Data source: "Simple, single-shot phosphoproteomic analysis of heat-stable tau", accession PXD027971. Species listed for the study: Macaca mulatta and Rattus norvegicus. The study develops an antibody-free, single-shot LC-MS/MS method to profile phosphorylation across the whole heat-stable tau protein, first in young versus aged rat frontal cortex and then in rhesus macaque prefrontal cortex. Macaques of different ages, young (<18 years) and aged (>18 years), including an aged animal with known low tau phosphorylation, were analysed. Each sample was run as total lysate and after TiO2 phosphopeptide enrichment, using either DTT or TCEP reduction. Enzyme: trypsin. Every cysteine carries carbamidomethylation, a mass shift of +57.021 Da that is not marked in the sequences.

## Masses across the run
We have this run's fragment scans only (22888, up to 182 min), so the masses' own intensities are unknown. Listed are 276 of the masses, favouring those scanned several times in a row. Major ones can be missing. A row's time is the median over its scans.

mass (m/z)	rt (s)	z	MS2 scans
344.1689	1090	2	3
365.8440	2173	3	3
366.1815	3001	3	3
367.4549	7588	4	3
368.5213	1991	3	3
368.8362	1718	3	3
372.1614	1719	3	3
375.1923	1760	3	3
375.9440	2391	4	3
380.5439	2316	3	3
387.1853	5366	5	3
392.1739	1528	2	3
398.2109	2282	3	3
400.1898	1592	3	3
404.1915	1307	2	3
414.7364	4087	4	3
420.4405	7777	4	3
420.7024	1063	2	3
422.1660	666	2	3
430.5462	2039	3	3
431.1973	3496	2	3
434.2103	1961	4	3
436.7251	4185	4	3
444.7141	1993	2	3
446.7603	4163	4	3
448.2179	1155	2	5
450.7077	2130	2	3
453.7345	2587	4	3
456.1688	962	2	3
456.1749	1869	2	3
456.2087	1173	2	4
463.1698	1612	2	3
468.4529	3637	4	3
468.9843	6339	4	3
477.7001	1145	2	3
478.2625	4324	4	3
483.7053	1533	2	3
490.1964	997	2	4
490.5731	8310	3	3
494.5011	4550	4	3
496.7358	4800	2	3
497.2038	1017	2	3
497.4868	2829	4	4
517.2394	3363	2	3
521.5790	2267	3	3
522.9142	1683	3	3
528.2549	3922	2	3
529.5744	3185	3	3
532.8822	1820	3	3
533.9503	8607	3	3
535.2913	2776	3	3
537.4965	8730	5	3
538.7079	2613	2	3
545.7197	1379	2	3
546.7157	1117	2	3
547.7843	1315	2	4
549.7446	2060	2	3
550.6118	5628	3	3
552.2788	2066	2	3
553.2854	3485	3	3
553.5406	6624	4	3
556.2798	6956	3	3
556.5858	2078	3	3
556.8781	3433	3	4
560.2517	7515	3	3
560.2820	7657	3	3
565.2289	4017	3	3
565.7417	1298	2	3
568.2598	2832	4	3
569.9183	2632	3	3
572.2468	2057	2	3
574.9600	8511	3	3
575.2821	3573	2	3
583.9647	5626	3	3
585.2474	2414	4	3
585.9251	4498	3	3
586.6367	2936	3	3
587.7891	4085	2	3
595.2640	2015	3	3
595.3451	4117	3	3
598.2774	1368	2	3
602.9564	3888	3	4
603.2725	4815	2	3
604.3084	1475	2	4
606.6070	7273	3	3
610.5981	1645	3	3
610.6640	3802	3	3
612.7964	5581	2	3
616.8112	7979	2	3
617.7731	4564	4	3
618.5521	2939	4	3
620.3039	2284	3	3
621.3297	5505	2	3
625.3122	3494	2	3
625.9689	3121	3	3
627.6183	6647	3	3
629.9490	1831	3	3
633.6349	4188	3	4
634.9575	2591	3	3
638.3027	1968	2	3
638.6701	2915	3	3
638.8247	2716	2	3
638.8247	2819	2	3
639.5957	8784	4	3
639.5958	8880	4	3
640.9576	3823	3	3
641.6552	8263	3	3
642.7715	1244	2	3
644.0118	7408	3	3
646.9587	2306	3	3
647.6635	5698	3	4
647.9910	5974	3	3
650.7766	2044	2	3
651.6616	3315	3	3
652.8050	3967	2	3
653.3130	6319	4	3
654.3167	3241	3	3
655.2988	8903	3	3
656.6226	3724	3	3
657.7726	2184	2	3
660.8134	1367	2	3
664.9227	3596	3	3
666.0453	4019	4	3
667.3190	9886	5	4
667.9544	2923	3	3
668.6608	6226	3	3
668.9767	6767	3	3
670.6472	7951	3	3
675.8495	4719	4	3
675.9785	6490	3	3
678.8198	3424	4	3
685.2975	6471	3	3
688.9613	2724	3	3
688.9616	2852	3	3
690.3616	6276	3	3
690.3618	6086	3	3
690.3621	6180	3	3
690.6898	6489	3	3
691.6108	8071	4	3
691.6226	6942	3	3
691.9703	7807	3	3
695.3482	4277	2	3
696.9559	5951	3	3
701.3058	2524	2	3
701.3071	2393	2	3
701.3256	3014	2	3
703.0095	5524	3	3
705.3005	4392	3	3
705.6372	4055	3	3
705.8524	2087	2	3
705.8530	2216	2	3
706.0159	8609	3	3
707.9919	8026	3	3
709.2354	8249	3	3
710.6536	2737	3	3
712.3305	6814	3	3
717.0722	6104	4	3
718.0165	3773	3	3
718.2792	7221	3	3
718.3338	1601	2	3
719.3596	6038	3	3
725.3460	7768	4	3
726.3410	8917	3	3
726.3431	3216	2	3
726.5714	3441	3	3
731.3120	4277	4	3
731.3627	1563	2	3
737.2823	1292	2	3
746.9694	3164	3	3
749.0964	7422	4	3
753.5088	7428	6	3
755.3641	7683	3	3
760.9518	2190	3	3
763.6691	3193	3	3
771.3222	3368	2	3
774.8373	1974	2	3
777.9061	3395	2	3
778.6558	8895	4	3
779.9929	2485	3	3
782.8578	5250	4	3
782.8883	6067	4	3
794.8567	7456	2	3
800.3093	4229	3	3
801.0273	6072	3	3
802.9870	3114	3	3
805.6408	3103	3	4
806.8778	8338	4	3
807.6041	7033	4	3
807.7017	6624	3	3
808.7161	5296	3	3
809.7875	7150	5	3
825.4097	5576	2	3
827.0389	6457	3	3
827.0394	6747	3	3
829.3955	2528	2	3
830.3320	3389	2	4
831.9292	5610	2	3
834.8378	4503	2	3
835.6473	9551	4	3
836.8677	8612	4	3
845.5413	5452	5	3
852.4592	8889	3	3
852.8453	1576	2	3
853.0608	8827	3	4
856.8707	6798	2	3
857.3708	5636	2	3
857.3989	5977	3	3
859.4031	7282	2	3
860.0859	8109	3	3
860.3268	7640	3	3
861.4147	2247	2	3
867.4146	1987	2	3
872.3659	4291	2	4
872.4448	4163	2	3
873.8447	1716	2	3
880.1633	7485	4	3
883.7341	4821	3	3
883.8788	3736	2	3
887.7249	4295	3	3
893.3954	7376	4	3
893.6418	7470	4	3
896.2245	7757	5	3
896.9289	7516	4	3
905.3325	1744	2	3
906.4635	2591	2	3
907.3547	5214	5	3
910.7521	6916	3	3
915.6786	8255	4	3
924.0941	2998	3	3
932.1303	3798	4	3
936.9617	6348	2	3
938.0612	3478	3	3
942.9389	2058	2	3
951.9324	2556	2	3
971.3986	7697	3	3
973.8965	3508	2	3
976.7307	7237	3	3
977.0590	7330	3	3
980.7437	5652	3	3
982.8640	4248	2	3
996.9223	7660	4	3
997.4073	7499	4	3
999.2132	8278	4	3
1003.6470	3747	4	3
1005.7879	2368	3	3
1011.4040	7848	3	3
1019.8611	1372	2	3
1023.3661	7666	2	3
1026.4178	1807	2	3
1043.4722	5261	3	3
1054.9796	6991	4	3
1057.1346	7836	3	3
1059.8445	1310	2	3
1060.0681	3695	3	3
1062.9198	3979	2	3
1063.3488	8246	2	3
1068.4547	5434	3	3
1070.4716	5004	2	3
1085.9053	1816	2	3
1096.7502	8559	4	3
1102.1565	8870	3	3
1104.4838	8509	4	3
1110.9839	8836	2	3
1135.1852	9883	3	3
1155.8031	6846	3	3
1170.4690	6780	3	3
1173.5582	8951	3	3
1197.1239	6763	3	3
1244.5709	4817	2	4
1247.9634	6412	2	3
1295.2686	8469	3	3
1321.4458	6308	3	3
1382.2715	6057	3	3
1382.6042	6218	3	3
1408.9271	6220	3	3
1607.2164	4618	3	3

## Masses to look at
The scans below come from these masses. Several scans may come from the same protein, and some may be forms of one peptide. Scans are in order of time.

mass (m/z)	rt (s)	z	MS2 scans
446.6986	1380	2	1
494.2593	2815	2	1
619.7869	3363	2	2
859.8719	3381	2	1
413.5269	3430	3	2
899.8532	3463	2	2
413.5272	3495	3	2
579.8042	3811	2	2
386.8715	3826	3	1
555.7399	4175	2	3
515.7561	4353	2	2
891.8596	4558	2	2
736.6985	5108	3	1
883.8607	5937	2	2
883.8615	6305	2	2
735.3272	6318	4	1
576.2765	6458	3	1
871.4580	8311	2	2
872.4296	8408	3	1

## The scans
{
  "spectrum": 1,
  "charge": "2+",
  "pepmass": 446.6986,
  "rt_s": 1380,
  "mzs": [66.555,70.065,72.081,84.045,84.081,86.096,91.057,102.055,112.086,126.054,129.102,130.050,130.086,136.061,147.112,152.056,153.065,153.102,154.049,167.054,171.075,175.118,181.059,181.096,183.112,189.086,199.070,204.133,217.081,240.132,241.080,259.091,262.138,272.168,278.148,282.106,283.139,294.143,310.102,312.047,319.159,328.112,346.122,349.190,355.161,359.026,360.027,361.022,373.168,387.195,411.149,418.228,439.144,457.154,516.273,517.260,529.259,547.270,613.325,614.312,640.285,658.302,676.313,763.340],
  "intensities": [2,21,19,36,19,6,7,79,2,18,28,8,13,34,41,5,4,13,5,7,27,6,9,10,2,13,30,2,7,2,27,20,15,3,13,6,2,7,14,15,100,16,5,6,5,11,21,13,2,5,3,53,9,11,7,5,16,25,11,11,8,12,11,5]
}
Top hit: ESEEVGDK [0.99]
From: Microtubule-associated protein 2 (Map2, P15146, Rattus norvegicus)
Fragment assignments: 319.159 (y3) | 102.055 (a1) | 418.228 (y4) | 147.112 (y1) | 84.045 (imm E-H2O) | 199.070 (b2-H2O) | 129.102 (y1-H2O) | 241.080 (internal EE-H2O) | 547.270 (y5) | 259.091 (internal EE) | 84.081 (imm K-NH3) | 72.081 (imm V) | 328.112 (b3-H2O) | 529.259 (y5-H2O) | 262.138 (y2) | 130.086 (y1-NH3) | 189.086 (a2) | 658.302 (y6-H2O) | 676.313 (y6) | 457.154 (b4-H2O) | 217.081 (b2) | 763.340 (y7) | 346.122 (b3) | 373.168 (y7-H2O++)

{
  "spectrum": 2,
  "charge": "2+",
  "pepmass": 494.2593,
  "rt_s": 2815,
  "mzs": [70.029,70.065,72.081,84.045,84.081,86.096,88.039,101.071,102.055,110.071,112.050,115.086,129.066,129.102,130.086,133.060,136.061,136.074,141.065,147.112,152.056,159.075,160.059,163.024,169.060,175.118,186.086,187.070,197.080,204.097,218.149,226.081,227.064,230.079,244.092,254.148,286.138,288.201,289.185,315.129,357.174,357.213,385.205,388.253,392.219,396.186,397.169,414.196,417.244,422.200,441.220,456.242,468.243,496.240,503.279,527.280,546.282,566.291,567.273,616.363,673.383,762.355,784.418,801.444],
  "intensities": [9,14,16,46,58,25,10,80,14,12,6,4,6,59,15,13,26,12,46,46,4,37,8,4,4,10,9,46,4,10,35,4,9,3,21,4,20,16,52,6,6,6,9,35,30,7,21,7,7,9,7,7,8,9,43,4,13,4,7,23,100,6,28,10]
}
Top hit: ADQGLDVAAK [0.99]
From: Microtubule-associated protein 2 (Map2, P15146, Rattus norvegicus)
Fragment assignments: 673.383 (y7) | 101.071 (imm Q) | 129.102 (y1-H2O) | 84.081 (imm K-NH3) | 289.185 (y3) | 187.070 (b2) | 84.045 (imm Q-NH3) | 147.112 (y1) | 503.279 (y5) | 159.075 (a2) | 388.253 (y4) | 218.149 (y2) | 392.219 (y8-H2O++) | 784.418 (y8-NH3) | 86.096 (imm L/I) | 616.363 (y6) | 244.092 (internal DQ) | 286.138 (internal GLD) | 72.081 (imm V) | 130.086 (y1-NH3) | 88.039 (imm D) | 801.444 (y8) | 186.086 (internal QG) | 385.205 (internal GLDV) | 414.196 (internal DQGL) | 357.174 (internal DVAA) | 315.129 (b3) | 169.060 (b2-H2O)

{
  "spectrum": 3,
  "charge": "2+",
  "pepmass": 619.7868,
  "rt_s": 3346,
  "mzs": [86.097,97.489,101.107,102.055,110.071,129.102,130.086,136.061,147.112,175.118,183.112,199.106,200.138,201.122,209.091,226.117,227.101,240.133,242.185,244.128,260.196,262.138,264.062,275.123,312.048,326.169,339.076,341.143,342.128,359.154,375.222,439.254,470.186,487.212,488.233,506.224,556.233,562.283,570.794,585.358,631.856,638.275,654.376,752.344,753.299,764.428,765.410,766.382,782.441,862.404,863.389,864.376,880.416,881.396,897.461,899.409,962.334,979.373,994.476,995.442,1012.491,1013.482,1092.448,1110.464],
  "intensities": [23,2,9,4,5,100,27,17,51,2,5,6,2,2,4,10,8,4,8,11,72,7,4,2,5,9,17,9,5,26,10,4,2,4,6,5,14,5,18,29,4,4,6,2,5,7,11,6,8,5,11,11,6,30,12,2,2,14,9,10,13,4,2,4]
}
Top hit: KDDQS[Phospho]PLDIK [0.99]
From: Microtubule-associated protein 2 (Map2, P15146, Rattus norvegicus)
Fragment assignments: 129.102 (y1-H2O) | 260.196 (y2) | 147.112 (y1) | 881.396 (b8-H3PO4) | 585.358 (y5) | 130.086 (y1-NH3) | 359.154 (b3) | 86.097 (imm L/I) | 570.794 (precursor-H3PO4++) | 979.373 (b8) | 556.233 (b5-H3PO4) | 1012.491 (y9-H3PO4) | 897.461 (y8-H3PO4) | 863.389 (y7-NH3) | 244.128 (b2) | 375.222 (y3) | 226.117 (b2-H2O) | 995.442 (y8) | 994.476 (b9-H3PO4) | 341.143 (b3-H2O) | 101.107 (a1) | 326.169 (internal PLD) | 242.185 (y2-H2O) | 227.101 (b2-NH3) | 782.441 (y7-H3PO4) | 654.376 (y6-H3PO4) | 880.416 (y7) | 342.128 (b3-NH3) | 862.404 (y7-H2O) | 439.254 (internal PLDI) | 487.212 (b4) | 1110.464 (y9) | 1092.448 (b9) | 470.186 (b4-NH3)

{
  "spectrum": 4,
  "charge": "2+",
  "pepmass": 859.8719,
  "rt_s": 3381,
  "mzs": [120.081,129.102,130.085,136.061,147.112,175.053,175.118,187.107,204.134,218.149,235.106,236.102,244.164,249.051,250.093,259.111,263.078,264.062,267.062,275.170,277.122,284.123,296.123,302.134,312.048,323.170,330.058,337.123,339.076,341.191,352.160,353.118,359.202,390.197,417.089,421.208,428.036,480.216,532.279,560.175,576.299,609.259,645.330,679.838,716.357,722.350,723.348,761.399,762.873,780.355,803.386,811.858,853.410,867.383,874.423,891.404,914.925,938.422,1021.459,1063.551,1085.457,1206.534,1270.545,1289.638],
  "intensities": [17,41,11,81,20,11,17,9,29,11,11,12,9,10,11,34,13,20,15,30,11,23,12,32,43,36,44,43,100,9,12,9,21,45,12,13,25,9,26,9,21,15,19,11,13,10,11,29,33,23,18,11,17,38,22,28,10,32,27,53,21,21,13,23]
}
Top hit: VSDFGQM[Oxidation]ASGM[Oxidation]SVDAGK [0.99]
From: Microtubule-associated protein 2 (Map2, P15146, Rattus norvegicus)
Fragment assignments: 390.197 (y4) | 129.102 (y1-H2O) | 867.383 (y9) | 302.134 (b3) | 938.422 (y10) | 275.170 (y3) | 204.134 (y2) | 1021.459 (y11-CH4SO) | 284.123 (b3-H2O) | 780.355 (y8) | 874.423 (y10-CH4SO) | 1206.534 (y13-CH4SO) | 1085.457 (y11) | 576.299 (y6) | 147.112 (y1) | 803.386 (y9-CH4SO) | 120.081 (imm F) | 716.357 (y8-CH4SO) | 1270.545 (y13) | 130.085 (y1-NH3) | 187.107 (b2)

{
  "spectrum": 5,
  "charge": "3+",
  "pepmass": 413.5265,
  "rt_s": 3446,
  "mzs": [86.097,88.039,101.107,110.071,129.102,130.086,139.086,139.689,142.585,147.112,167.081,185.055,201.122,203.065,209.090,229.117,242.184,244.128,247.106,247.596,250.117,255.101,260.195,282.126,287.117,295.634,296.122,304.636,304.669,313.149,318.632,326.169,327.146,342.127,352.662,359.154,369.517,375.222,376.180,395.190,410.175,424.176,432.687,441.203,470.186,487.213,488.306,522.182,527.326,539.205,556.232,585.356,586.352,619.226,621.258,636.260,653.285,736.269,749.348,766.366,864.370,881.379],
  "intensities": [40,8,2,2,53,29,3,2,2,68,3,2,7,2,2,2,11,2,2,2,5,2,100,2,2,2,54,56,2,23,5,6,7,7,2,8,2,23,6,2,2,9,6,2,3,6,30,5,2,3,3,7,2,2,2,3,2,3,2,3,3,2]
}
Same neutral mass as scan 3, in a different charge state, but 2 min later. Recurring here: scan 3's b2, b3, b4, y1, y2, y3 and y5.
Top hit: KDDQS[Phospho]PLDIK [0.99]
From: Microtubule-associated protein 2 (Map2, P15146, Rattus norvegicus)
Fragment assignments: 260.195 (y2) | 147.112 (y1) | 129.102 (y1-H2O) | 86.097 (imm L/I) | 488.306 (y4) | 130.086 (y1-NH3) | 375.222 (y3) | 242.184 (y2-H2O) | 88.039 (imm D) | 359.154 (b3) | 585.356 (y5) | 327.146 (b6-H3PO4++) | 201.122 (internal LD-CO) | 342.127 (b3-NH3) | 326.169 (internal PLD) | 487.213 (b4) | 556.232 (b5-H3PO4) | 470.186 (b4-NH3) | 766.366 (b7-H3PO4) | 653.285 (b6-H3PO4) | 101.107 (a1) | 244.128 (b2) | 229.117 (internal LD) | 441.203 (b8-H3PO4++)

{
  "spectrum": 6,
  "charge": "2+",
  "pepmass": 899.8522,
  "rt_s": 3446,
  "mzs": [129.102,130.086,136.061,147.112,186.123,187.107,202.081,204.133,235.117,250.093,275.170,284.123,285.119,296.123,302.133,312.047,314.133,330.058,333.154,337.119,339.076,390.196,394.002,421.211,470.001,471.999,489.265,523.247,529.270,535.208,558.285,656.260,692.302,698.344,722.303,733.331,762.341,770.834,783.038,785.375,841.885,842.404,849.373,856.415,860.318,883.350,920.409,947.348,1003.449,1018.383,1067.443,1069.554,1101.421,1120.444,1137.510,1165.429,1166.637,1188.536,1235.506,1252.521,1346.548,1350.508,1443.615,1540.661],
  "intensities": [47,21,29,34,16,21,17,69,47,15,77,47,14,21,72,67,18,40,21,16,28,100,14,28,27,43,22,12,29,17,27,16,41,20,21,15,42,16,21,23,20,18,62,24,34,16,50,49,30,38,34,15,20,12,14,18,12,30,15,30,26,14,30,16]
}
Compared with scan 4, the neutral mass is about 79.96 Da heavier. Shared peaks include scan 4's b2, b3, y1, y2, y3 and y4. Moved by the same mass: that scan's y6 to 656.260, y8 to 860.318, y9 to 947.348, y10 to 1018.383, y11 to 1165.429.
Top hit: VSDFGQM[Oxidation]ASGM[Oxidation]S[Phospho]VDAGK [0.99]
From: Microtubule-associated protein 2 (Map2, P15146, Rattus norvegicus)
Fragment assignments: 390.196 (y4) | 275.170 (y3) | 302.133 (b3) | 204.133 (y2) | 849.373 (y9-H3PO4) | 920.409 (y10-H3PO4) | 947.348 (y9) | 129.102 (y1-H2O) | 284.123 (b3-H2O) | 762.341 (y8-H3PO4) | 1018.383 (y10) | 147.112 (y1) | 860.318 (y8) | 1067.443 (y11-H3PO4) | 1252.521 (y13-H3PO4) | 558.285 (y6-H3PO4) | 489.265 (y5) | 187.107 (b2) | 333.154 (internal FGQ) | 130.086 (y1-NH3) | 1101.421 (y11-CH4SO) | 1165.429 (y11) | 186.123 (y2-H2O) | 656.260 (y6) | 883.350 (y9-CH4SO) | 1350.508 (y13)

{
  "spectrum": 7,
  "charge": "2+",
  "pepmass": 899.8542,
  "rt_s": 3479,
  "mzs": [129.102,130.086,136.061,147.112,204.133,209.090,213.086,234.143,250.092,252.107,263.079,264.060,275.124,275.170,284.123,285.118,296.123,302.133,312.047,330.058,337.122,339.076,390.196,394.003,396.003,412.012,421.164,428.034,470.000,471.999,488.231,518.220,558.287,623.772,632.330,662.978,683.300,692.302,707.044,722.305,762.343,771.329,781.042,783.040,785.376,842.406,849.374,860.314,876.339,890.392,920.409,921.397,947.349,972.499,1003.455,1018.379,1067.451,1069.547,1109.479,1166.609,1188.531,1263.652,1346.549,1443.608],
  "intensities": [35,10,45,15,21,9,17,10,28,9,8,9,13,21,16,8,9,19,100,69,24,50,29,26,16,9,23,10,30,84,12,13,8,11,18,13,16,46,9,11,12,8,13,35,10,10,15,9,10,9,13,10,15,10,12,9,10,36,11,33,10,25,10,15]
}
Same precursor as scan 6. The peaks in common include scan 6's b3, y1, y2, y3, y4, y8, y9 and y10.
Top hit: VSDFGQM[Oxidation]ASGM[Oxidation]S[Phospho]VDAGK [0.99]
From: Microtubule-associated protein 2 (Map2, P15146, Rattus norvegicus)
Fragment assignments: 129.102 (y1-H2O) | 390.196 (y4) | 204.133 (y2) | 275.170 (y3) | 302.133 (b3) | 284.123 (b3-H2O) | 147.112 (y1) | 947.349 (y9) | 849.374 (y9-H3PO4) | 920.409 (y10-H3PO4) | 762.343 (y8-H3PO4) | 130.086 (y1-NH3) | 1067.451 (y11-H3PO4) | 1018.379 (y10) | 860.314 (y8) | 558.287 (y6-H3PO4)

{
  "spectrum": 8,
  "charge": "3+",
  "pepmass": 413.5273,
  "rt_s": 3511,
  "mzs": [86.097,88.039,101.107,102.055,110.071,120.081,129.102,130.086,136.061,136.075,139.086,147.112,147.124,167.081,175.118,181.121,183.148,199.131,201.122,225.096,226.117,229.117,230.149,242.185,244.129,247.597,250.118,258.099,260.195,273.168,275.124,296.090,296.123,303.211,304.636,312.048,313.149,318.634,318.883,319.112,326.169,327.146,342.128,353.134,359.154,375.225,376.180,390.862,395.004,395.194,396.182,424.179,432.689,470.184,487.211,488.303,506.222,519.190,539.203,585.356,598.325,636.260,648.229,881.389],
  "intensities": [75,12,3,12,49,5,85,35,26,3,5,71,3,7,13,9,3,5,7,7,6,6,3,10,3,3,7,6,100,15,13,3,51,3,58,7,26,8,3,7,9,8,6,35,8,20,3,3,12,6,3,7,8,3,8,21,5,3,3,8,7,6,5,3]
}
Same neutral mass as scan 3, at another charge, but 3 min later. The peaks in common include scan 3's b2, b3, b4, y1, y2, y3 and y5.
Top hit: KDDQS[Phospho]PLDIK [0.99]
From: Microtubule-associated protein 2 (Map2, P15146, Rattus norvegicus)
Fragment assignments: 260.195 (y2) | 129.102 (y1-H2O) | 86.097 (imm L/I) | 147.112 (y1) | 130.086 (y1-NH3) | 488.303 (y4) | 375.225 (y3) | 88.039 (imm D) | 242.185 (y2-H2O) | 326.169 (internal PLD) | 327.146 (b6-H3PO4++) | 359.154 (b3) | 487.211 (b4) | 585.356 (y5) | 226.117 (b2-H2O) | 342.128 (b3-NH3) | 101.107 (a1) | 881.389 (b8-H3PO4) | 244.129 (b2) | 470.184 (b4-NH3)

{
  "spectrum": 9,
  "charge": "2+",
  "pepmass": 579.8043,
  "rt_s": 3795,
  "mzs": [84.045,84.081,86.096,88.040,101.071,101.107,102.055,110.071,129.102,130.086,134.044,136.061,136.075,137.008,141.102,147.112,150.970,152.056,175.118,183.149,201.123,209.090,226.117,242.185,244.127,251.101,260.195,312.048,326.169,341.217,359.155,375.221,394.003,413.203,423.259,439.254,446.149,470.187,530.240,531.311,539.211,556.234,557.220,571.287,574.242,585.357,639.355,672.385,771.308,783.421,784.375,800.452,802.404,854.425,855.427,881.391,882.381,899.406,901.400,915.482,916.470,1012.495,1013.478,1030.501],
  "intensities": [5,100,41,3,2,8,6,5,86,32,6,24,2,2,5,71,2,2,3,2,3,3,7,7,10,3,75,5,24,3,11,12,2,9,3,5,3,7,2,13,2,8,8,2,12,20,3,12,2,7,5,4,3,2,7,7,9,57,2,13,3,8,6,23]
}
Against scan 5, the neutral mass is about 79.96 Da lighter. The peaks in common include that scan's b2, b3, y1, y2, y3 and y5.
Top hit: KDDQSPLDIK [0.99]
From: Microtubule-associated protein 2 (Map2, P15146, Rattus norvegicus)
Fragment assignments: 84.081 (imm K-NH3) | 129.102 (y1-H2O) | 260.195 (y2) | 147.112 (y1) | 899.406 (b8) | 86.096 (imm L/I) | 130.086 (y1-NH3) | 326.169 (internal PLD) | 1030.501 (y9) | 585.357 (y5) | 915.482 (y8) | 375.221 (y3) | 574.242 (b5) | 672.385 (y6) | 359.155 (b3) | 244.127 (b2) | 882.381 (b8-NH3) | 413.203 (internal SPLD) | 1012.495 (b9) | 101.107 (a1) | 556.234 (b5-H2O) | 557.220 (b5-NH3) | 242.185 (y2-H2O) | 470.187 (b4-NH3) | 783.421 (y7-NH3) | 881.391 (b8-H2O) | 226.117 (b2-H2O) | 1013.478 (y9-NH3) | 784.375 (b7) | 84.045 (imm Q-NH3) | 439.254 (internal PLDI) | 800.452 (y7) | 446.149 (internal DDQS) | 88.040 (imm D) | 101.071 (imm Q) | 571.287 (precursor-NH3++)

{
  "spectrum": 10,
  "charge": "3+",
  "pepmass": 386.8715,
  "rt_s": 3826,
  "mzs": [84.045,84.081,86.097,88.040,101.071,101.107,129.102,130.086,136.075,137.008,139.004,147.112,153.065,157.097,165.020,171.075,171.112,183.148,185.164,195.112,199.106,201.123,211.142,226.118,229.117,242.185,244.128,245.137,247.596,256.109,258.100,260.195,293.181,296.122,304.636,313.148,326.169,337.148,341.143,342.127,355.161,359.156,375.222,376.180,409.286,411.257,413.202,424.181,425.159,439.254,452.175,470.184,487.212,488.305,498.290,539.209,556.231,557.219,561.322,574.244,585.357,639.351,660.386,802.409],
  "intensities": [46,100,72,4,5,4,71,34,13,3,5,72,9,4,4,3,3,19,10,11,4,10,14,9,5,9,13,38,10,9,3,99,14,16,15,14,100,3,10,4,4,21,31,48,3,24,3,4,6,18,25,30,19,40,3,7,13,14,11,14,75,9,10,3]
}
The same neutral mass as scan 9, at another charge. Recurring here: that scan's b2, b3, b5, y1, y2, y3 and y5.
Top hit: KDDQSPLDIK [0.99]
From: Microtubule-associated protein 2 (Map2, P15146, Rattus norvegicus)
Fragment assignments: 84.081 (imm K-NH3) | 326.169 (internal PLD) | 260.195 (y2) | 585.357 (y5) | 147.112 (y1) | 86.097 (imm L/I) | 129.102 (y1-H2O) | 84.045 (imm Q-NH3) | 488.305 (y4) | 130.086 (y1-NH3) | 375.222 (y3) | 470.184 (b4-NH3) | 359.156 (b3) | 487.212 (b4) | 183.148 (internal PL-CO) | 439.254 (internal PLDI) | 313.148 (internal QSP) | 211.142 (internal PL) | 293.181 (y5++) | 574.244 (b5) | 557.219 (b5-NH3) | 244.128 (b2) | 556.231 (b5-H2O) | 201.123 (internal LD-CO) | 341.143 (b3-H2O) | 226.118 (b2-H2O) | 242.185 (y2-H2O) | 229.117 (internal LD) | 101.071 (imm Q) | 342.127 (b3-NH3) | 88.040 (imm D) | 101.107 (a1) | 413.202 (internal SPLD) | 171.075 (b3-H2O++)

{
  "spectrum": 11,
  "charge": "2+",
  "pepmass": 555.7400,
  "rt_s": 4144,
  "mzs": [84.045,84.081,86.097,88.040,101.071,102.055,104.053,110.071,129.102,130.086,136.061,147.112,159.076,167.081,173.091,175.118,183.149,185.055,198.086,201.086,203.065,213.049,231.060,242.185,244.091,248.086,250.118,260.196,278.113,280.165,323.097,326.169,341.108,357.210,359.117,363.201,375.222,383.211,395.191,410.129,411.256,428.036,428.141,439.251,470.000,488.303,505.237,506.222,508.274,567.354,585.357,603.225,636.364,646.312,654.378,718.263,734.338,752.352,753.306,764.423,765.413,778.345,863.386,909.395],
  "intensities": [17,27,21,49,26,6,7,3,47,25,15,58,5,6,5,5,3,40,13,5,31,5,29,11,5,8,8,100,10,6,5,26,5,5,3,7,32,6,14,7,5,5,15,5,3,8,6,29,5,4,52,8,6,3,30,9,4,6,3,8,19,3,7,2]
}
Relative to scan 5, this peptide measures about 128.09 Da lighter. Recurring here: scan 5's y1, y2, y3, y4 and y5. Moved by the same mass: scan 5's b3 to 231.060 (b2 here), b4 to 359.117 (b3 here).
Top hit: DDQS[Phospho]PLDIK [0.99]
From: Microtubule-associated protein 2 (Map2, P15146, Rattus norvegicus)
Fragment assignments: 260.196 (y2) | 147.112 (y1) | 585.357 (y5) | 88.040 (a1) | 129.102 (y1-H2O) | 375.222 (y3) | 203.065 (a2) | 654.378 (y6-H3PO4) | 231.060 (b2) | 84.081 (imm K-NH3) | 326.169 (internal PLD) | 101.071 (imm Q) | 130.086 (y1-NH3) | 86.097 (imm L/I) | 84.045 (imm Q-NH3) | 428.141 (b4-H3PO4) | 242.185 (y2-H2O) | 488.303 (y4) | 863.386 (y7-NH3) | 752.352 (y6) | 439.251 (internal PLDI) | 357.210 (y3-H2O) | 341.108 (b3-H2O) | 244.091 (internal DQ) | 213.049 (b2-H2O) | 734.338 (y6-H2O) | 753.306 (b7-H3PO4) | 359.117 (b3)

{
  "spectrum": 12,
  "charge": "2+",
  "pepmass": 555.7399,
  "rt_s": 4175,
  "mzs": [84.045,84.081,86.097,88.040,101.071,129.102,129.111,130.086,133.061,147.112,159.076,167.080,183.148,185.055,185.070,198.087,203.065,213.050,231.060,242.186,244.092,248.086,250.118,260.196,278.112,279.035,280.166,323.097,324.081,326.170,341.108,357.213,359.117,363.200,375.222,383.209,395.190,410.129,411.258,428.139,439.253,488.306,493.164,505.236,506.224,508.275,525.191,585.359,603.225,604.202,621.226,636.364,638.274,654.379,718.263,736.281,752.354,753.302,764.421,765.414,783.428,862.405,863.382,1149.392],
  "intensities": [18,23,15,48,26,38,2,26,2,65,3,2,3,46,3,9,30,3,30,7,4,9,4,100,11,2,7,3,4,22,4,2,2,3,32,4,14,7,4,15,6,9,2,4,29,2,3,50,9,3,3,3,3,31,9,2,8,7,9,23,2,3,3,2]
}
The same precursor as scan 11. Shared peaks include that scan's b2, b3, y1, y2, y3, y4, y5 and y6.
Top hit: DDQS[Phospho]PLDIK [0.99]
From: Microtubule-associated protein 2 (Map2, P15146, Rattus norvegicus)
Fragment assignments: 260.196 (y2) | 147.112 (y1) | 585.359 (y5) | 88.040 (a1) | 129.102 (y1-H2O) | 375.222 (y3) | 654.379 (y6-H3PO4) | 203.065 (a2) | 231.060 (b2) | 101.071 (imm Q) | 130.086 (y1-NH3) | 84.081 (imm K-NH3) | 326.170 (internal PLD) | 84.045 (imm Q-NH3) | 428.139 (b4-H3PO4) | 86.097 (imm L/I) | 488.306 (y4) | 752.354 (y6) | 242.186 (y2-H2O) | 753.302 (b7-H3PO4) | 439.253 (internal PLDI) | 341.108 (b3-H2O) | 244.092 (internal DQ) | 525.191 (b5-H3PO4) | 213.050 (b2-H2O) | 863.382 (y7-NH3) | 862.405 (y7-H2O) | 638.274 (b6-H3PO4) | 357.213 (y3-H2O) | 359.117 (b3) | 493.164 (internal S[Phospho]PLD)

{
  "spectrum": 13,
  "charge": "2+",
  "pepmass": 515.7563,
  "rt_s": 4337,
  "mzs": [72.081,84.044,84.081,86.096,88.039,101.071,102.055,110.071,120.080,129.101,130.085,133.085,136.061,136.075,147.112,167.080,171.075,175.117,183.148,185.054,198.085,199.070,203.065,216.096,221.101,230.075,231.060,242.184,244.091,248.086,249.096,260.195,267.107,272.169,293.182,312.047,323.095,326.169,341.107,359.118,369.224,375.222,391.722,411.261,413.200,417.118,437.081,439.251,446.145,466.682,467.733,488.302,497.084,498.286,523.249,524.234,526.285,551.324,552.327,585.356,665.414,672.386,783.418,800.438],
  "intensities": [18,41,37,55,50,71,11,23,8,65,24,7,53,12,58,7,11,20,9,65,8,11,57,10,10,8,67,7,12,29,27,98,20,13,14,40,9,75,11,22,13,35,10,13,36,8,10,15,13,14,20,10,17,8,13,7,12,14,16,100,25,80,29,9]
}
Relative to scan 12, the neutral mass is about 79.97 Da lighter. The peaks in common include scan 12's b2, b3, y1, y2, y3, y4 and y5. Moved by the same mass: that scan's y6 to 672.386.
Top hit: DDQSPLDIK [0.99]
From: Microtubule-associated protein 2 (Map2, P15146, Rattus norvegicus)
Fragment assignments: 585.356 (y5) | 260.195 (y2) | 672.386 (y6) | 326.169 (internal PLD) | 101.071 (imm Q) | 231.060 (b2) | 129.101 (y1-H2O) | 147.112 (y1) | 203.065 (a2) | 86.096 (imm L/I) | 88.039 (a1) | 84.044 (imm Q-NH3) | 84.081 (imm K-NH3) | 413.200 (internal SPLD) | 375.222 (y3) | 783.418 (y7-NH3) | 130.085 (y1-NH3) | 359.118 (b3) | 439.251 (internal PLDI) | 293.182 (y5++) | 446.145 (b4) | 244.091 (internal DQ) | 341.107 (b3-H2O) | 488.302 (y4) | 216.096 (internal QS) | 391.722 (y7-H2O++) | 800.438 (y7) | 198.085 (internal QS-H2O) | 242.184 (y2-H2O)

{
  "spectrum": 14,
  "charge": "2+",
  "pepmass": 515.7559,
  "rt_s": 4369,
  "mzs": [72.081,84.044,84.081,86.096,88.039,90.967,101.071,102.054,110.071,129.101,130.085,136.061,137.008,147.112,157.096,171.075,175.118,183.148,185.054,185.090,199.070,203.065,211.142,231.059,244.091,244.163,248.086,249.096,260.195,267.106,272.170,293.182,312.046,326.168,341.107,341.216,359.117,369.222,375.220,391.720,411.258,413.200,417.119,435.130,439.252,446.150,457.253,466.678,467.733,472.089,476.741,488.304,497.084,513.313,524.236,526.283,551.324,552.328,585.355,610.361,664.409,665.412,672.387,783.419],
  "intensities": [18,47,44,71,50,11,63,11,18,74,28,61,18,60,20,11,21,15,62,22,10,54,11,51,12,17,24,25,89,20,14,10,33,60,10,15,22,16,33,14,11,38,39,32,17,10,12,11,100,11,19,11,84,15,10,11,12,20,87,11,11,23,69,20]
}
Same precursor as scan 13. The peaks in common include that scan's b4, y1, y2, y3, y4, y5, y5++ and y6.
Top hit: DDQSPLDIK [0.99]
From: Microtubule-associated protein 2 (Map2, P15146, Rattus norvegicus)
Fragment assignments: 260.195 (y2) | 585.355 (y5) | 129.101 (y1-H2O) | 86.096 (imm L/I) | 672.387 (y6) | 101.071 (imm Q) | 326.168 (internal PLD) | 147.112 (y1) | 203.065 (a2) | 231.059 (b2) | 88.039 (a1) | 84.044 (imm Q-NH3) | 84.081 (imm K-NH3) | 413.200 (internal SPLD) | 375.220 (y3) | 130.085 (y1-NH3) | 359.117 (b3) | 783.419 (y7-NH3) | 439.252 (internal PLDI) | 391.720 (y7-H2O++) | 488.304 (y4) | 341.107 (b3-H2O) | 293.182 (y5++) | 446.150 (b4)

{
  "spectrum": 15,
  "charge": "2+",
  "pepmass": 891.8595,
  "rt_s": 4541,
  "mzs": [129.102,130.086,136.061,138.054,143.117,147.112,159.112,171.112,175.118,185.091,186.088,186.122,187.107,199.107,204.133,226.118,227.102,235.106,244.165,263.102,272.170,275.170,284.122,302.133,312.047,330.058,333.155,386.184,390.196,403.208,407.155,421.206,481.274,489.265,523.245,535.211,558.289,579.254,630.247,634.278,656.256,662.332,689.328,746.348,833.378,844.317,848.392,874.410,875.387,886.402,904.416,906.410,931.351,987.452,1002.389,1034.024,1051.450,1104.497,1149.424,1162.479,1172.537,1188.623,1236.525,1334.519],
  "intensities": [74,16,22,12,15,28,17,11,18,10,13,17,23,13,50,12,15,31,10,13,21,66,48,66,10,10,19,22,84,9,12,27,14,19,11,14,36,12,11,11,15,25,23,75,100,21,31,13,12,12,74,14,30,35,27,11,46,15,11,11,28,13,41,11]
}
Relative to scan 6, the neutral mass is about 15.99 Da lighter. Shared peaks include scan 6's b2, b3, y1, y2, y3, y4, y5 and y6. Shifted by that mass: that scan's y8 to 844.317, y9 to 931.351, y10 to 1002.389, y11 to 1149.424, y13 to 1334.519.
Top hit: VSDFGQM[Oxidation]ASGMS[Phospho]VDAGK [0.99]
From: Microtubule-associated protein 2 (Map2, P15146, Rattus norvegicus)
Fragment assignments: 833.378 (y9-H3PO4) | 390.196 (y4) | 746.348 (y8-H3PO4) | 129.102 (y1-H2O) | 904.416 (y10-H3PO4) | 302.133 (b3) | 275.170 (y3) | 204.133 (y2) | 284.122 (b3-H2O) | 1051.450 (y11-H3PO4) | 1236.525 (y13-H3PO4) | 558.289 (y6-H3PO4) | 235.106 (internal DF-CO) | 931.351 (y9) | 147.112 (y1) | 1002.389 (y10) | 187.107 (b2) | 689.328 (y7-H3PO4) | 844.317 (y8) | 489.265 (y5) | 333.155 (internal FGQ) | 186.122 (y2-H2O) | 159.112 (a2) | 130.086 (y1-NH3) | 656.256 (y6) | 263.102 (internal DF) | 186.088 (internal GQ) | 407.155 (internal SDFG) | 875.387 (b9-CH4SO) | 1149.424 (y11) | 1334.519 (y13) | 634.278 (b6) | 630.247 (y12-H2O++)

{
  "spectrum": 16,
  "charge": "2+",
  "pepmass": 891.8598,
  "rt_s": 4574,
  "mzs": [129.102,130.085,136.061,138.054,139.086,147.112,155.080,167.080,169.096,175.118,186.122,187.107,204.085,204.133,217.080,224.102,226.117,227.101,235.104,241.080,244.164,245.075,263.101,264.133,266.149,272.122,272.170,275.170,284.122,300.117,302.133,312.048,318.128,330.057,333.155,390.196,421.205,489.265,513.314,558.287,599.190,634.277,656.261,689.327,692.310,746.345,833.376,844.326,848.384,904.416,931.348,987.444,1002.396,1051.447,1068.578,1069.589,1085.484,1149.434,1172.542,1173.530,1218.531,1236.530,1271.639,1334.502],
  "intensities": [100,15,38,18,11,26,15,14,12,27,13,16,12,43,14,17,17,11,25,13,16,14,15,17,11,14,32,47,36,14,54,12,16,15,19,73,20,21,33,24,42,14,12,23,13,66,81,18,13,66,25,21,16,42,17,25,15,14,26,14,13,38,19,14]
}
Same precursor as scan 15. Shared peaks include that scan's y4, y5, y6, y8, y9, y10, y11 and y13.
Top hit: VSDFGQM[Oxidation]ASGMS[Phospho]VDAGK [0.99]
From: Microtubule-associated protein 2 (Map2, P15146, Rattus norvegicus)
Fragment assignments: 129.102 (y1-H2O) | 833.376 (y9-H3PO4) | 390.196 (y4) | 904.416 (y10-H3PO4) | 746.345 (y8-H3PO4) | 302.133 (b3) | 275.170 (y3) | 204.133 (y2) | 1051.447 (y11-H3PO4) | 1236.530 (y13-H3PO4) | 284.122 (b3-H2O) | 147.112 (y1) | 931.348 (y9) | 235.104 (internal DF-CO) | 558.287 (y6-H3PO4) | 689.327 (y7-H3PO4) | 489.265 (y5) | 333.155 (internal FGQ) | 844.326 (y8) | 1002.396 (y10) | 187.107 (b2) | 130.085 (y1-NH3) | 263.101 (internal DF) | 634.277 (b6) | 1149.434 (y11) | 1334.502 (y13) | 186.122 (y2-H2O) | 656.261 (y6) | 169.096 (b2-H2O)

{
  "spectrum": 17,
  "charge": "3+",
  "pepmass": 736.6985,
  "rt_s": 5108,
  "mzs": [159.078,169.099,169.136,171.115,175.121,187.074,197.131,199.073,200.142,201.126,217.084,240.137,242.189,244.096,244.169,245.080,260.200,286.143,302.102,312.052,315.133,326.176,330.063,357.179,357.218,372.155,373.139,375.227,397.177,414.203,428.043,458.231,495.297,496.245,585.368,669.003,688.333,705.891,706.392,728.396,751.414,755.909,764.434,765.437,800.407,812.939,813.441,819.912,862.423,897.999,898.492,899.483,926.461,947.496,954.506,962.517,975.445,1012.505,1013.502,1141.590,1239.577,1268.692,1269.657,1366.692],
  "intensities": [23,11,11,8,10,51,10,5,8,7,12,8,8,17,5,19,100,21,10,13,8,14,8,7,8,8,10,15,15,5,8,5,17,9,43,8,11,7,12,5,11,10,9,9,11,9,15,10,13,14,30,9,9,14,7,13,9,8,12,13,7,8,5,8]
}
Top hit: ADQGLDVAAKKDDQS[Phospho]PLDIK as its M+1 isotope [0.75] / ADQGLDVAAKKDDQ[Deamidated]S[Phospho]PLDIK [0.20]
From: Microtubule-associated protein 2 (Map2, P15146, Rattus norvegicus)
Fragment assignments, taking the likeliest candidate: 260.200 (y2) | 187.074 (b2) | 585.368 (y5) | 159.078 (a2) | 286.143 (internal GLD) | 375.227 (y3) | 813.441 (y15-H3PO4++ isotope) | 897.999 (y17-H3PO4++) | 326.176 (internal PLD) | 862.423 (y7-H2O) | 706.392 (y13-H3PO4++ isotope) | 1013.502 (y9-H3PO4 isotope) | 812.939 (y15-H3PO4++) | 242.189 (y2-H2O) | 1012.505 (y9-H3PO4) | 372.155 (b4) | 1268.692 (y11-H3PO4) | 315.133 (b3) | 357.218 (y3-H2O) | 357.179 (internal DVAA) | 705.891 (y13-H3PO4++) | 414.203 (internal DQGL)

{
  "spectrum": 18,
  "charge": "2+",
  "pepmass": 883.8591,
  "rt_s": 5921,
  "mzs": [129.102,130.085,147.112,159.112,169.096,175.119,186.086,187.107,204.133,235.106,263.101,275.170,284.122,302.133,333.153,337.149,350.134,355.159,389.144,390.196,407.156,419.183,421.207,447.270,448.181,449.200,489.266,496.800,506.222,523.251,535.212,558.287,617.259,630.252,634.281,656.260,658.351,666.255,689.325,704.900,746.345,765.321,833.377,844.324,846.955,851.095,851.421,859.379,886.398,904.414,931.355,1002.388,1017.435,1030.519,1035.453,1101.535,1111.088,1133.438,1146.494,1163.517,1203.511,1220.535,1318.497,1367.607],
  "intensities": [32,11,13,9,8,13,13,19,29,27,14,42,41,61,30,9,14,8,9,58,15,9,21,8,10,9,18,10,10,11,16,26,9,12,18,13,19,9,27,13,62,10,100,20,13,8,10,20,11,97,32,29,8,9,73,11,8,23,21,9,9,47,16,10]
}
Against scan 15, this peptide measures about 16.00 Da lighter. Shared peaks include that scan's y2, y3, y4, y5, y6, y8, y9 and y10. Shifted by that mass: that scan's y11 to 1133.438, y13 to 1318.497.
Top hit: VSDFGQMASGMS[Phospho]VDAGK [0.99]
From: Microtubule-associated protein 2 (Map2, P15146, Rattus norvegicus)
Fragment assignments: 833.377 (y9-H3PO4) | 904.414 (y10-H3PO4) | 1035.453 (y11-H3PO4) | 746.345 (y8-H3PO4) | 302.133 (b3) | 390.196 (y4) | 1220.535 (y13-H3PO4) | 275.170 (y3) | 284.122 (b3-H2O) | 931.355 (y9) | 129.102 (y1-H2O) | 333.153 (internal FGQ) | 204.133 (y2) | 1002.388 (y10) | 235.106 (internal DF-CO) | 689.325 (y7-H3PO4) | 558.287 (y6-H3PO4) | 1133.438 (y11) | 421.207 (a4) | 844.324 (y8) | 187.107 (b2) | 489.266 (y5) | 634.281 (b6) | 1318.497 (y13) | 407.156 (internal SDFG) | 263.101 (internal DF) | 350.134 (internal SDF) | 186.086 (internal GQ) | 656.260 (y6) | 147.112 (y1) | 130.085 (y1-NH3) | 448.181 (internal DFGQ) | 765.321 (b7) | 506.222 (b5) | 1367.607 (y14-H3PO4) | 617.259 (b6-NH3) | 159.112 (a2) | 449.200 (b4) | 1163.517 (y12-H3PO4) | 169.096 (b2-H2O)

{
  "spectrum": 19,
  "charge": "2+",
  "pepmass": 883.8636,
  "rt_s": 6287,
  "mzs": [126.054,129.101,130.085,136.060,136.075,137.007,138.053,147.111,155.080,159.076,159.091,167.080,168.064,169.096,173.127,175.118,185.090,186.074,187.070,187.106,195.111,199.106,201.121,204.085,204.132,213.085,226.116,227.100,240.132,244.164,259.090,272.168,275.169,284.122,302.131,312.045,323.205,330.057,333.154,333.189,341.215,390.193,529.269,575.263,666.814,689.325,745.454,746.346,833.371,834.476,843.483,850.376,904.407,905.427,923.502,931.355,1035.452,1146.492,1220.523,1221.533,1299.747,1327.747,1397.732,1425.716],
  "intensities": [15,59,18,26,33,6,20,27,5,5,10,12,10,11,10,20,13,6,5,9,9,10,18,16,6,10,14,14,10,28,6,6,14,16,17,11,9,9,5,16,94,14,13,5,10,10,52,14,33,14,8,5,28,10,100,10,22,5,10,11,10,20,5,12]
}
Same precursor as scan 18, but 6 min later. The peaks in common include that scan's b2, b3, y1, y2, y3, y4 and y9.
Top hit: VSDFGQMASGMS[Phospho]VDAGK [0.95]
From: Microtubule-associated protein 2 (Map2, P15146, Rattus norvegicus)
Fragment assignments: 129.101 (y1-H2O) | 833.371 (y9-H3PO4) | 904.407 (y10-H3PO4) | 147.111 (y1) | 1035.452 (y11-H3PO4) | 130.085 (y1-NH3) | 302.131 (b3) | 284.122 (b3-H2O) | 746.346 (y8-H3PO4) | 390.193 (y4) | 275.169 (y3) | 169.096 (b2-H2O) | 1221.533 (y13-H3PO4 isotope) | 1220.523 (y13-H3PO4) | 931.355 (y9) | 689.325 (y7-H3PO4) | 187.106 (b2) | 204.132 (y2) | 333.154 (internal FGQ)

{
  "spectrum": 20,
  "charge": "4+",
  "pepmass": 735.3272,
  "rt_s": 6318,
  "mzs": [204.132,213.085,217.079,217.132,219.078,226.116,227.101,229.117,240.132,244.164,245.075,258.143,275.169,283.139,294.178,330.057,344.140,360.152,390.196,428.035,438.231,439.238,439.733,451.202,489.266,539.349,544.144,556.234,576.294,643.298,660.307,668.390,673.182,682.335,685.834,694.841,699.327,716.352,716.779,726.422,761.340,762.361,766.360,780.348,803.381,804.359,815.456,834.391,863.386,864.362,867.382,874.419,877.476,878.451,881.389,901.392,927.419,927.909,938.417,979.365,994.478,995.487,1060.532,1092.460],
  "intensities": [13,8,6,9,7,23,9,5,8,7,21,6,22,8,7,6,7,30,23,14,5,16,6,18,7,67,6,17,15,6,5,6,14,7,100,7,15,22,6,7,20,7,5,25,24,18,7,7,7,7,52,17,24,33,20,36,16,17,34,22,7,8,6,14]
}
Compared with scan 7, this peptide measures about 1139.59 Da heavier. Recurring here: that scan's y2, y3 and y4.
Top hit: KDDQS[Phospho]PLDIKVSDFGQM[Oxidation]ASGM[Oxidation]SVDAGK [0.99]
From: Microtubule-associated protein 2 (Map2, P15146, Rattus norvegicus)
Fragment assignments: 867.382 (y9) | 938.417 (y10) | 780.348 (y8) | 803.381 (y9-CH4SO) | 390.196 (y4) | 226.116 (b2-H2O) | 716.352 (y8-CH4SO) | 979.365 (b8) | 275.169 (y3) | 761.340 (b13++) | 881.389 (b8-H3PO4) | 556.234 (b5-H3PO4) | 874.419 (y10-CH4SO) | 927.419 (b16++) | 576.294 (y6) | 1092.460 (b9) | 204.132 (y2) | 227.101 (b2-NH3) | 995.487 (b9-H3PO4 isotope) | 863.386 (b15++) | 489.266 (y5) | 762.361 (y22+++) | 994.478 (b9-H3PO4) | 258.143 (y3-NH3) | 660.307 (b11++) | 766.360 (b7-H3PO4)

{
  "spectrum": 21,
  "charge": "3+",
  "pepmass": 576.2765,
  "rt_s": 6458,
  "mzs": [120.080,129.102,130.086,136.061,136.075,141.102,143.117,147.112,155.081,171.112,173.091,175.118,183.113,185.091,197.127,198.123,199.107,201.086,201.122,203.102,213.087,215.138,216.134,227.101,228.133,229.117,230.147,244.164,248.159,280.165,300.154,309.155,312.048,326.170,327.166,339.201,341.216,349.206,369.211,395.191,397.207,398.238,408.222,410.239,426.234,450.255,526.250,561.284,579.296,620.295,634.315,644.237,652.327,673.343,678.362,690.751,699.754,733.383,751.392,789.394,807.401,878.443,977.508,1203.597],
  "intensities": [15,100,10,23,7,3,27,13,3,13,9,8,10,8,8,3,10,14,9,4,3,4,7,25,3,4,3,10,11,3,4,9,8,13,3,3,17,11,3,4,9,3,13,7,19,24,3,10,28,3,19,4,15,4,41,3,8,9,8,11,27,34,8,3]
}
Top hit: GLSS[Phospho]VPEVAEVETTTK [0.75] / GLS[Phospho]SVPEVAEVETTTK [0.20]
From: Microtubule-associated protein 2 (Map2, P15146, Rattus norvegicus)
Fragment assignments, taking the likeliest candidate: 129.102 (y1-H2O) | 678.362 (y6) | 878.443 (y8) | 579.296 (y5) | 143.117 (a2) | 807.401 (y7) | 227.101 (internal PE) | 450.255 (y4) | 426.234 (b5-H3PO4) | 652.327 (b7-H3PO4) | 201.086 (internal AE) | 147.112 (y1) | 171.112 (b2) | 326.170 (internal VPE) | 349.206 (y3) | 789.394 (y7-H2O) | 248.159 (y2) | 199.107 (internal PE-CO) | 561.284 (y5-H2O) | 183.113 (internal LS-H2O) | 130.086 (y1-NH3) | 173.091 (internal AE-CO) | 201.122 (internal LS) | 397.207 (internal PEVA) | 185.091 (internal TT-H2O) | 751.392 (b8-H3PO4) | 977.508 (y9) | 197.127 (internal VP) | 203.102 (internal TT) | 229.117 (internal EV) | 300.154 (internal EVA) | 230.147 (a3) | 1203.597 (y11) | 327.166 (b4-H3PO4) | 526.250 (internal PEVAE)

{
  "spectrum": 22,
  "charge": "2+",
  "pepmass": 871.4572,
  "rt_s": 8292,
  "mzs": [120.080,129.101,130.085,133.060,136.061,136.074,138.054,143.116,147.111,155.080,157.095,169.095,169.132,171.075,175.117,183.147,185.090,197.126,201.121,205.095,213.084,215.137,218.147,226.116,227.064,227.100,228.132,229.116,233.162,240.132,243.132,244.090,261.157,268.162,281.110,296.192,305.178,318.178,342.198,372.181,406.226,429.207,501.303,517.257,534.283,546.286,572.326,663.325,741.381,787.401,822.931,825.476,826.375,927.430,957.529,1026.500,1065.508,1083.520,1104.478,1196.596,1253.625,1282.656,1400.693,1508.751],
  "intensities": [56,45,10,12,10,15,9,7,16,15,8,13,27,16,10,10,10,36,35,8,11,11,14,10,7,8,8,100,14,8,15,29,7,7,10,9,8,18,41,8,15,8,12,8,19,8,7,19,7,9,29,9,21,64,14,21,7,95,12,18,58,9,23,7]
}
Top hit: VELFGLGVTYEQTSAK [0.99]
From: Microtubule-associated protein 2 (Map2, P15146, Rattus norvegicus)
Fragment assignments: 229.116 (b2) | 1083.520 (y10) | 927.430 (y8) | 1253.625 (y12) | 120.080 (imm F) | 129.101 (y1-H2O) | 342.198 (b3) | 201.121 (a2) | 1400.693 (y13) | 1026.500 (y9) | 663.325 (y6) | 534.283 (y5) | 318.178 (internal LFG) | 1196.596 (y11) | 147.111 (y1) | 406.226 (y4) | 243.132 (internal EL) | 136.074 (imm Y) | 218.147 (y2) | 233.162 (internal LF-CO) | 215.137 (internal EL-CO) | 130.085 (y1-NH3) | 546.286 (b5) | 305.178 (y3) | 517.257 (y5-NH3) | 157.095 (internal GV) | 228.132 (internal GLG) | 205.095 (internal FG) | 1065.508 (y10-H2O) | 261.157 (internal LF)

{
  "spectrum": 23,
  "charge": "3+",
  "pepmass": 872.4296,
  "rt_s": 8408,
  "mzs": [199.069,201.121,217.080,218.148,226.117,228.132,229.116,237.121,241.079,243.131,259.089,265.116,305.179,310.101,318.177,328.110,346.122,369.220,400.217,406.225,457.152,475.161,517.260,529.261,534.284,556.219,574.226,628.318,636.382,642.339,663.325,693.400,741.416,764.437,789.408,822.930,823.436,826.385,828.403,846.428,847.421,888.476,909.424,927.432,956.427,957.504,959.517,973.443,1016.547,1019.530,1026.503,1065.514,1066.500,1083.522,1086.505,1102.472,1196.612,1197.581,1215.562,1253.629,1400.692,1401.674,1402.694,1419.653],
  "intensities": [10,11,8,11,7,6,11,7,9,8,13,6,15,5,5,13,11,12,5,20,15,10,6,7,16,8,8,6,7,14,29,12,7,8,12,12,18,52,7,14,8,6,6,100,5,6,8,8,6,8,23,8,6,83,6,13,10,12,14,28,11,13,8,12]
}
Against scan 22, the neutral mass is about 873.37 Da heavier. Shared peaks include that scan's y5, y6, y8, y9, y10, y11, y12 and y13. Shifted by that mass: that scan's b2 to 1102.472 (b10 here), b3 to 1215.562 (b11 here), b5 to 1419.653 (b13 here).
Top hit: ESEEVGDKVELFGLGVTYEQTSAK [0.99]
From: Microtubule-associated protein 2 (Map2, P15146, Rattus norvegicus)
Fragment assignments: 927.432 (y8) | 1083.522 (y10) | 826.385 (y7) | 663.325 (y6) | 1253.629 (y12) | 1026.503 (y9) | 406.225 (y4) | 534.284 (y5) | 305.179 (y3) | 457.152 (b4-H2O) | 1215.562 (b11) | 259.089 (internal EE) | 328.110 (b3-H2O) | 1102.472 (b10) | 1419.653 (b13) | 201.121 (y2-NH3) | 346.122 (b3) | 1400.692 (y13) | 218.148 (y2) | 229.116 (internal EV) | 1196.612 (y11) | 475.161 (b4) | 199.069 (b2-H2O) | 241.079 (internal EE-H2O) | 556.219 (b5-H2O) | 217.080 (b2) | 243.131 (internal EL) | 973.443 (b9) | 1065.514 (y10-H2O) | 574.226 (b5) | 237.121 (internal TY-CO) | 1066.500 (y10-NH3) | 909.424 (y8-H2O) | 265.116 (internal TY) | 517.260 (y5-NH3) | 228.132 (internal GLG) | 400.217 (internal VGDK) | 318.177 (internal LFG)

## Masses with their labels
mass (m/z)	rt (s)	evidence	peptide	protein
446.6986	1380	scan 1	ESEEVGDK	Map2
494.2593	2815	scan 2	ADQGLDVAAK	Map2
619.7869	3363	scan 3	KDDQS[Phospho]PLDIK	Map2
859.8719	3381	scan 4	VSDFGQM[Oxidation]ASGM[Oxidation]SVDAGK	Map2
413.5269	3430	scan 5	KDDQS[Phospho]PLDIK	Map2
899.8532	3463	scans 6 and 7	VSDFGQM[Oxidation]ASGM[Oxidation]S[Phospho]VDAGK	Map2
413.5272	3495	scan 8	KDDQS[Phospho]PLDIK	Map2
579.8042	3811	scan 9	KDDQSPLDIK	Map2
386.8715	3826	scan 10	KDDQSPLDIK	Map2
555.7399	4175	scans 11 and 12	DDQS[Phospho]PLDIK	Map2
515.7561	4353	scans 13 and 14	DDQSPLDIK	Map2
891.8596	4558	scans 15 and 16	VSDFGQM[Oxidation]ASGMS[Phospho]VDAGK	Map2
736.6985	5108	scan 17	ADQGLDVAAKKDDQS[Phospho]PLDIK as its M+1 isotope (uncertain)	Map2
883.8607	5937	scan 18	VSDFGQMASGMS[Phospho]VDAGK	Map2
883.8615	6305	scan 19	VSDFGQMASGMS[Phospho]VDAGK	Map2
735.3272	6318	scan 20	KDDQS[Phospho]PLDIKVSDFGQM[Oxidation]ASGM[Oxidation]SVDAGK	Map2
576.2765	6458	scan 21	GLSS[Phospho]VPEVAEVETTTK (site uncertain)	Map2
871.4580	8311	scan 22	VELFGLGVTYEQTSAK	Map2
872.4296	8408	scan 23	ESEEVGDKVELFGLGVTYEQTSAK	Map2

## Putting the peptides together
- Scans 1, 2, 3, 4, 5, 6, 7, 8, 9, 10, 11, 12, 13, 14, 15, 16, 17, 18, 19, 20, 21, 22 and 23: 10 peptides of Microtubule-associated protein 2 (Map2, P15146, Rattus norvegicus). These scans cover residues 982-1005 and 1021-1073 of its 1861 residues.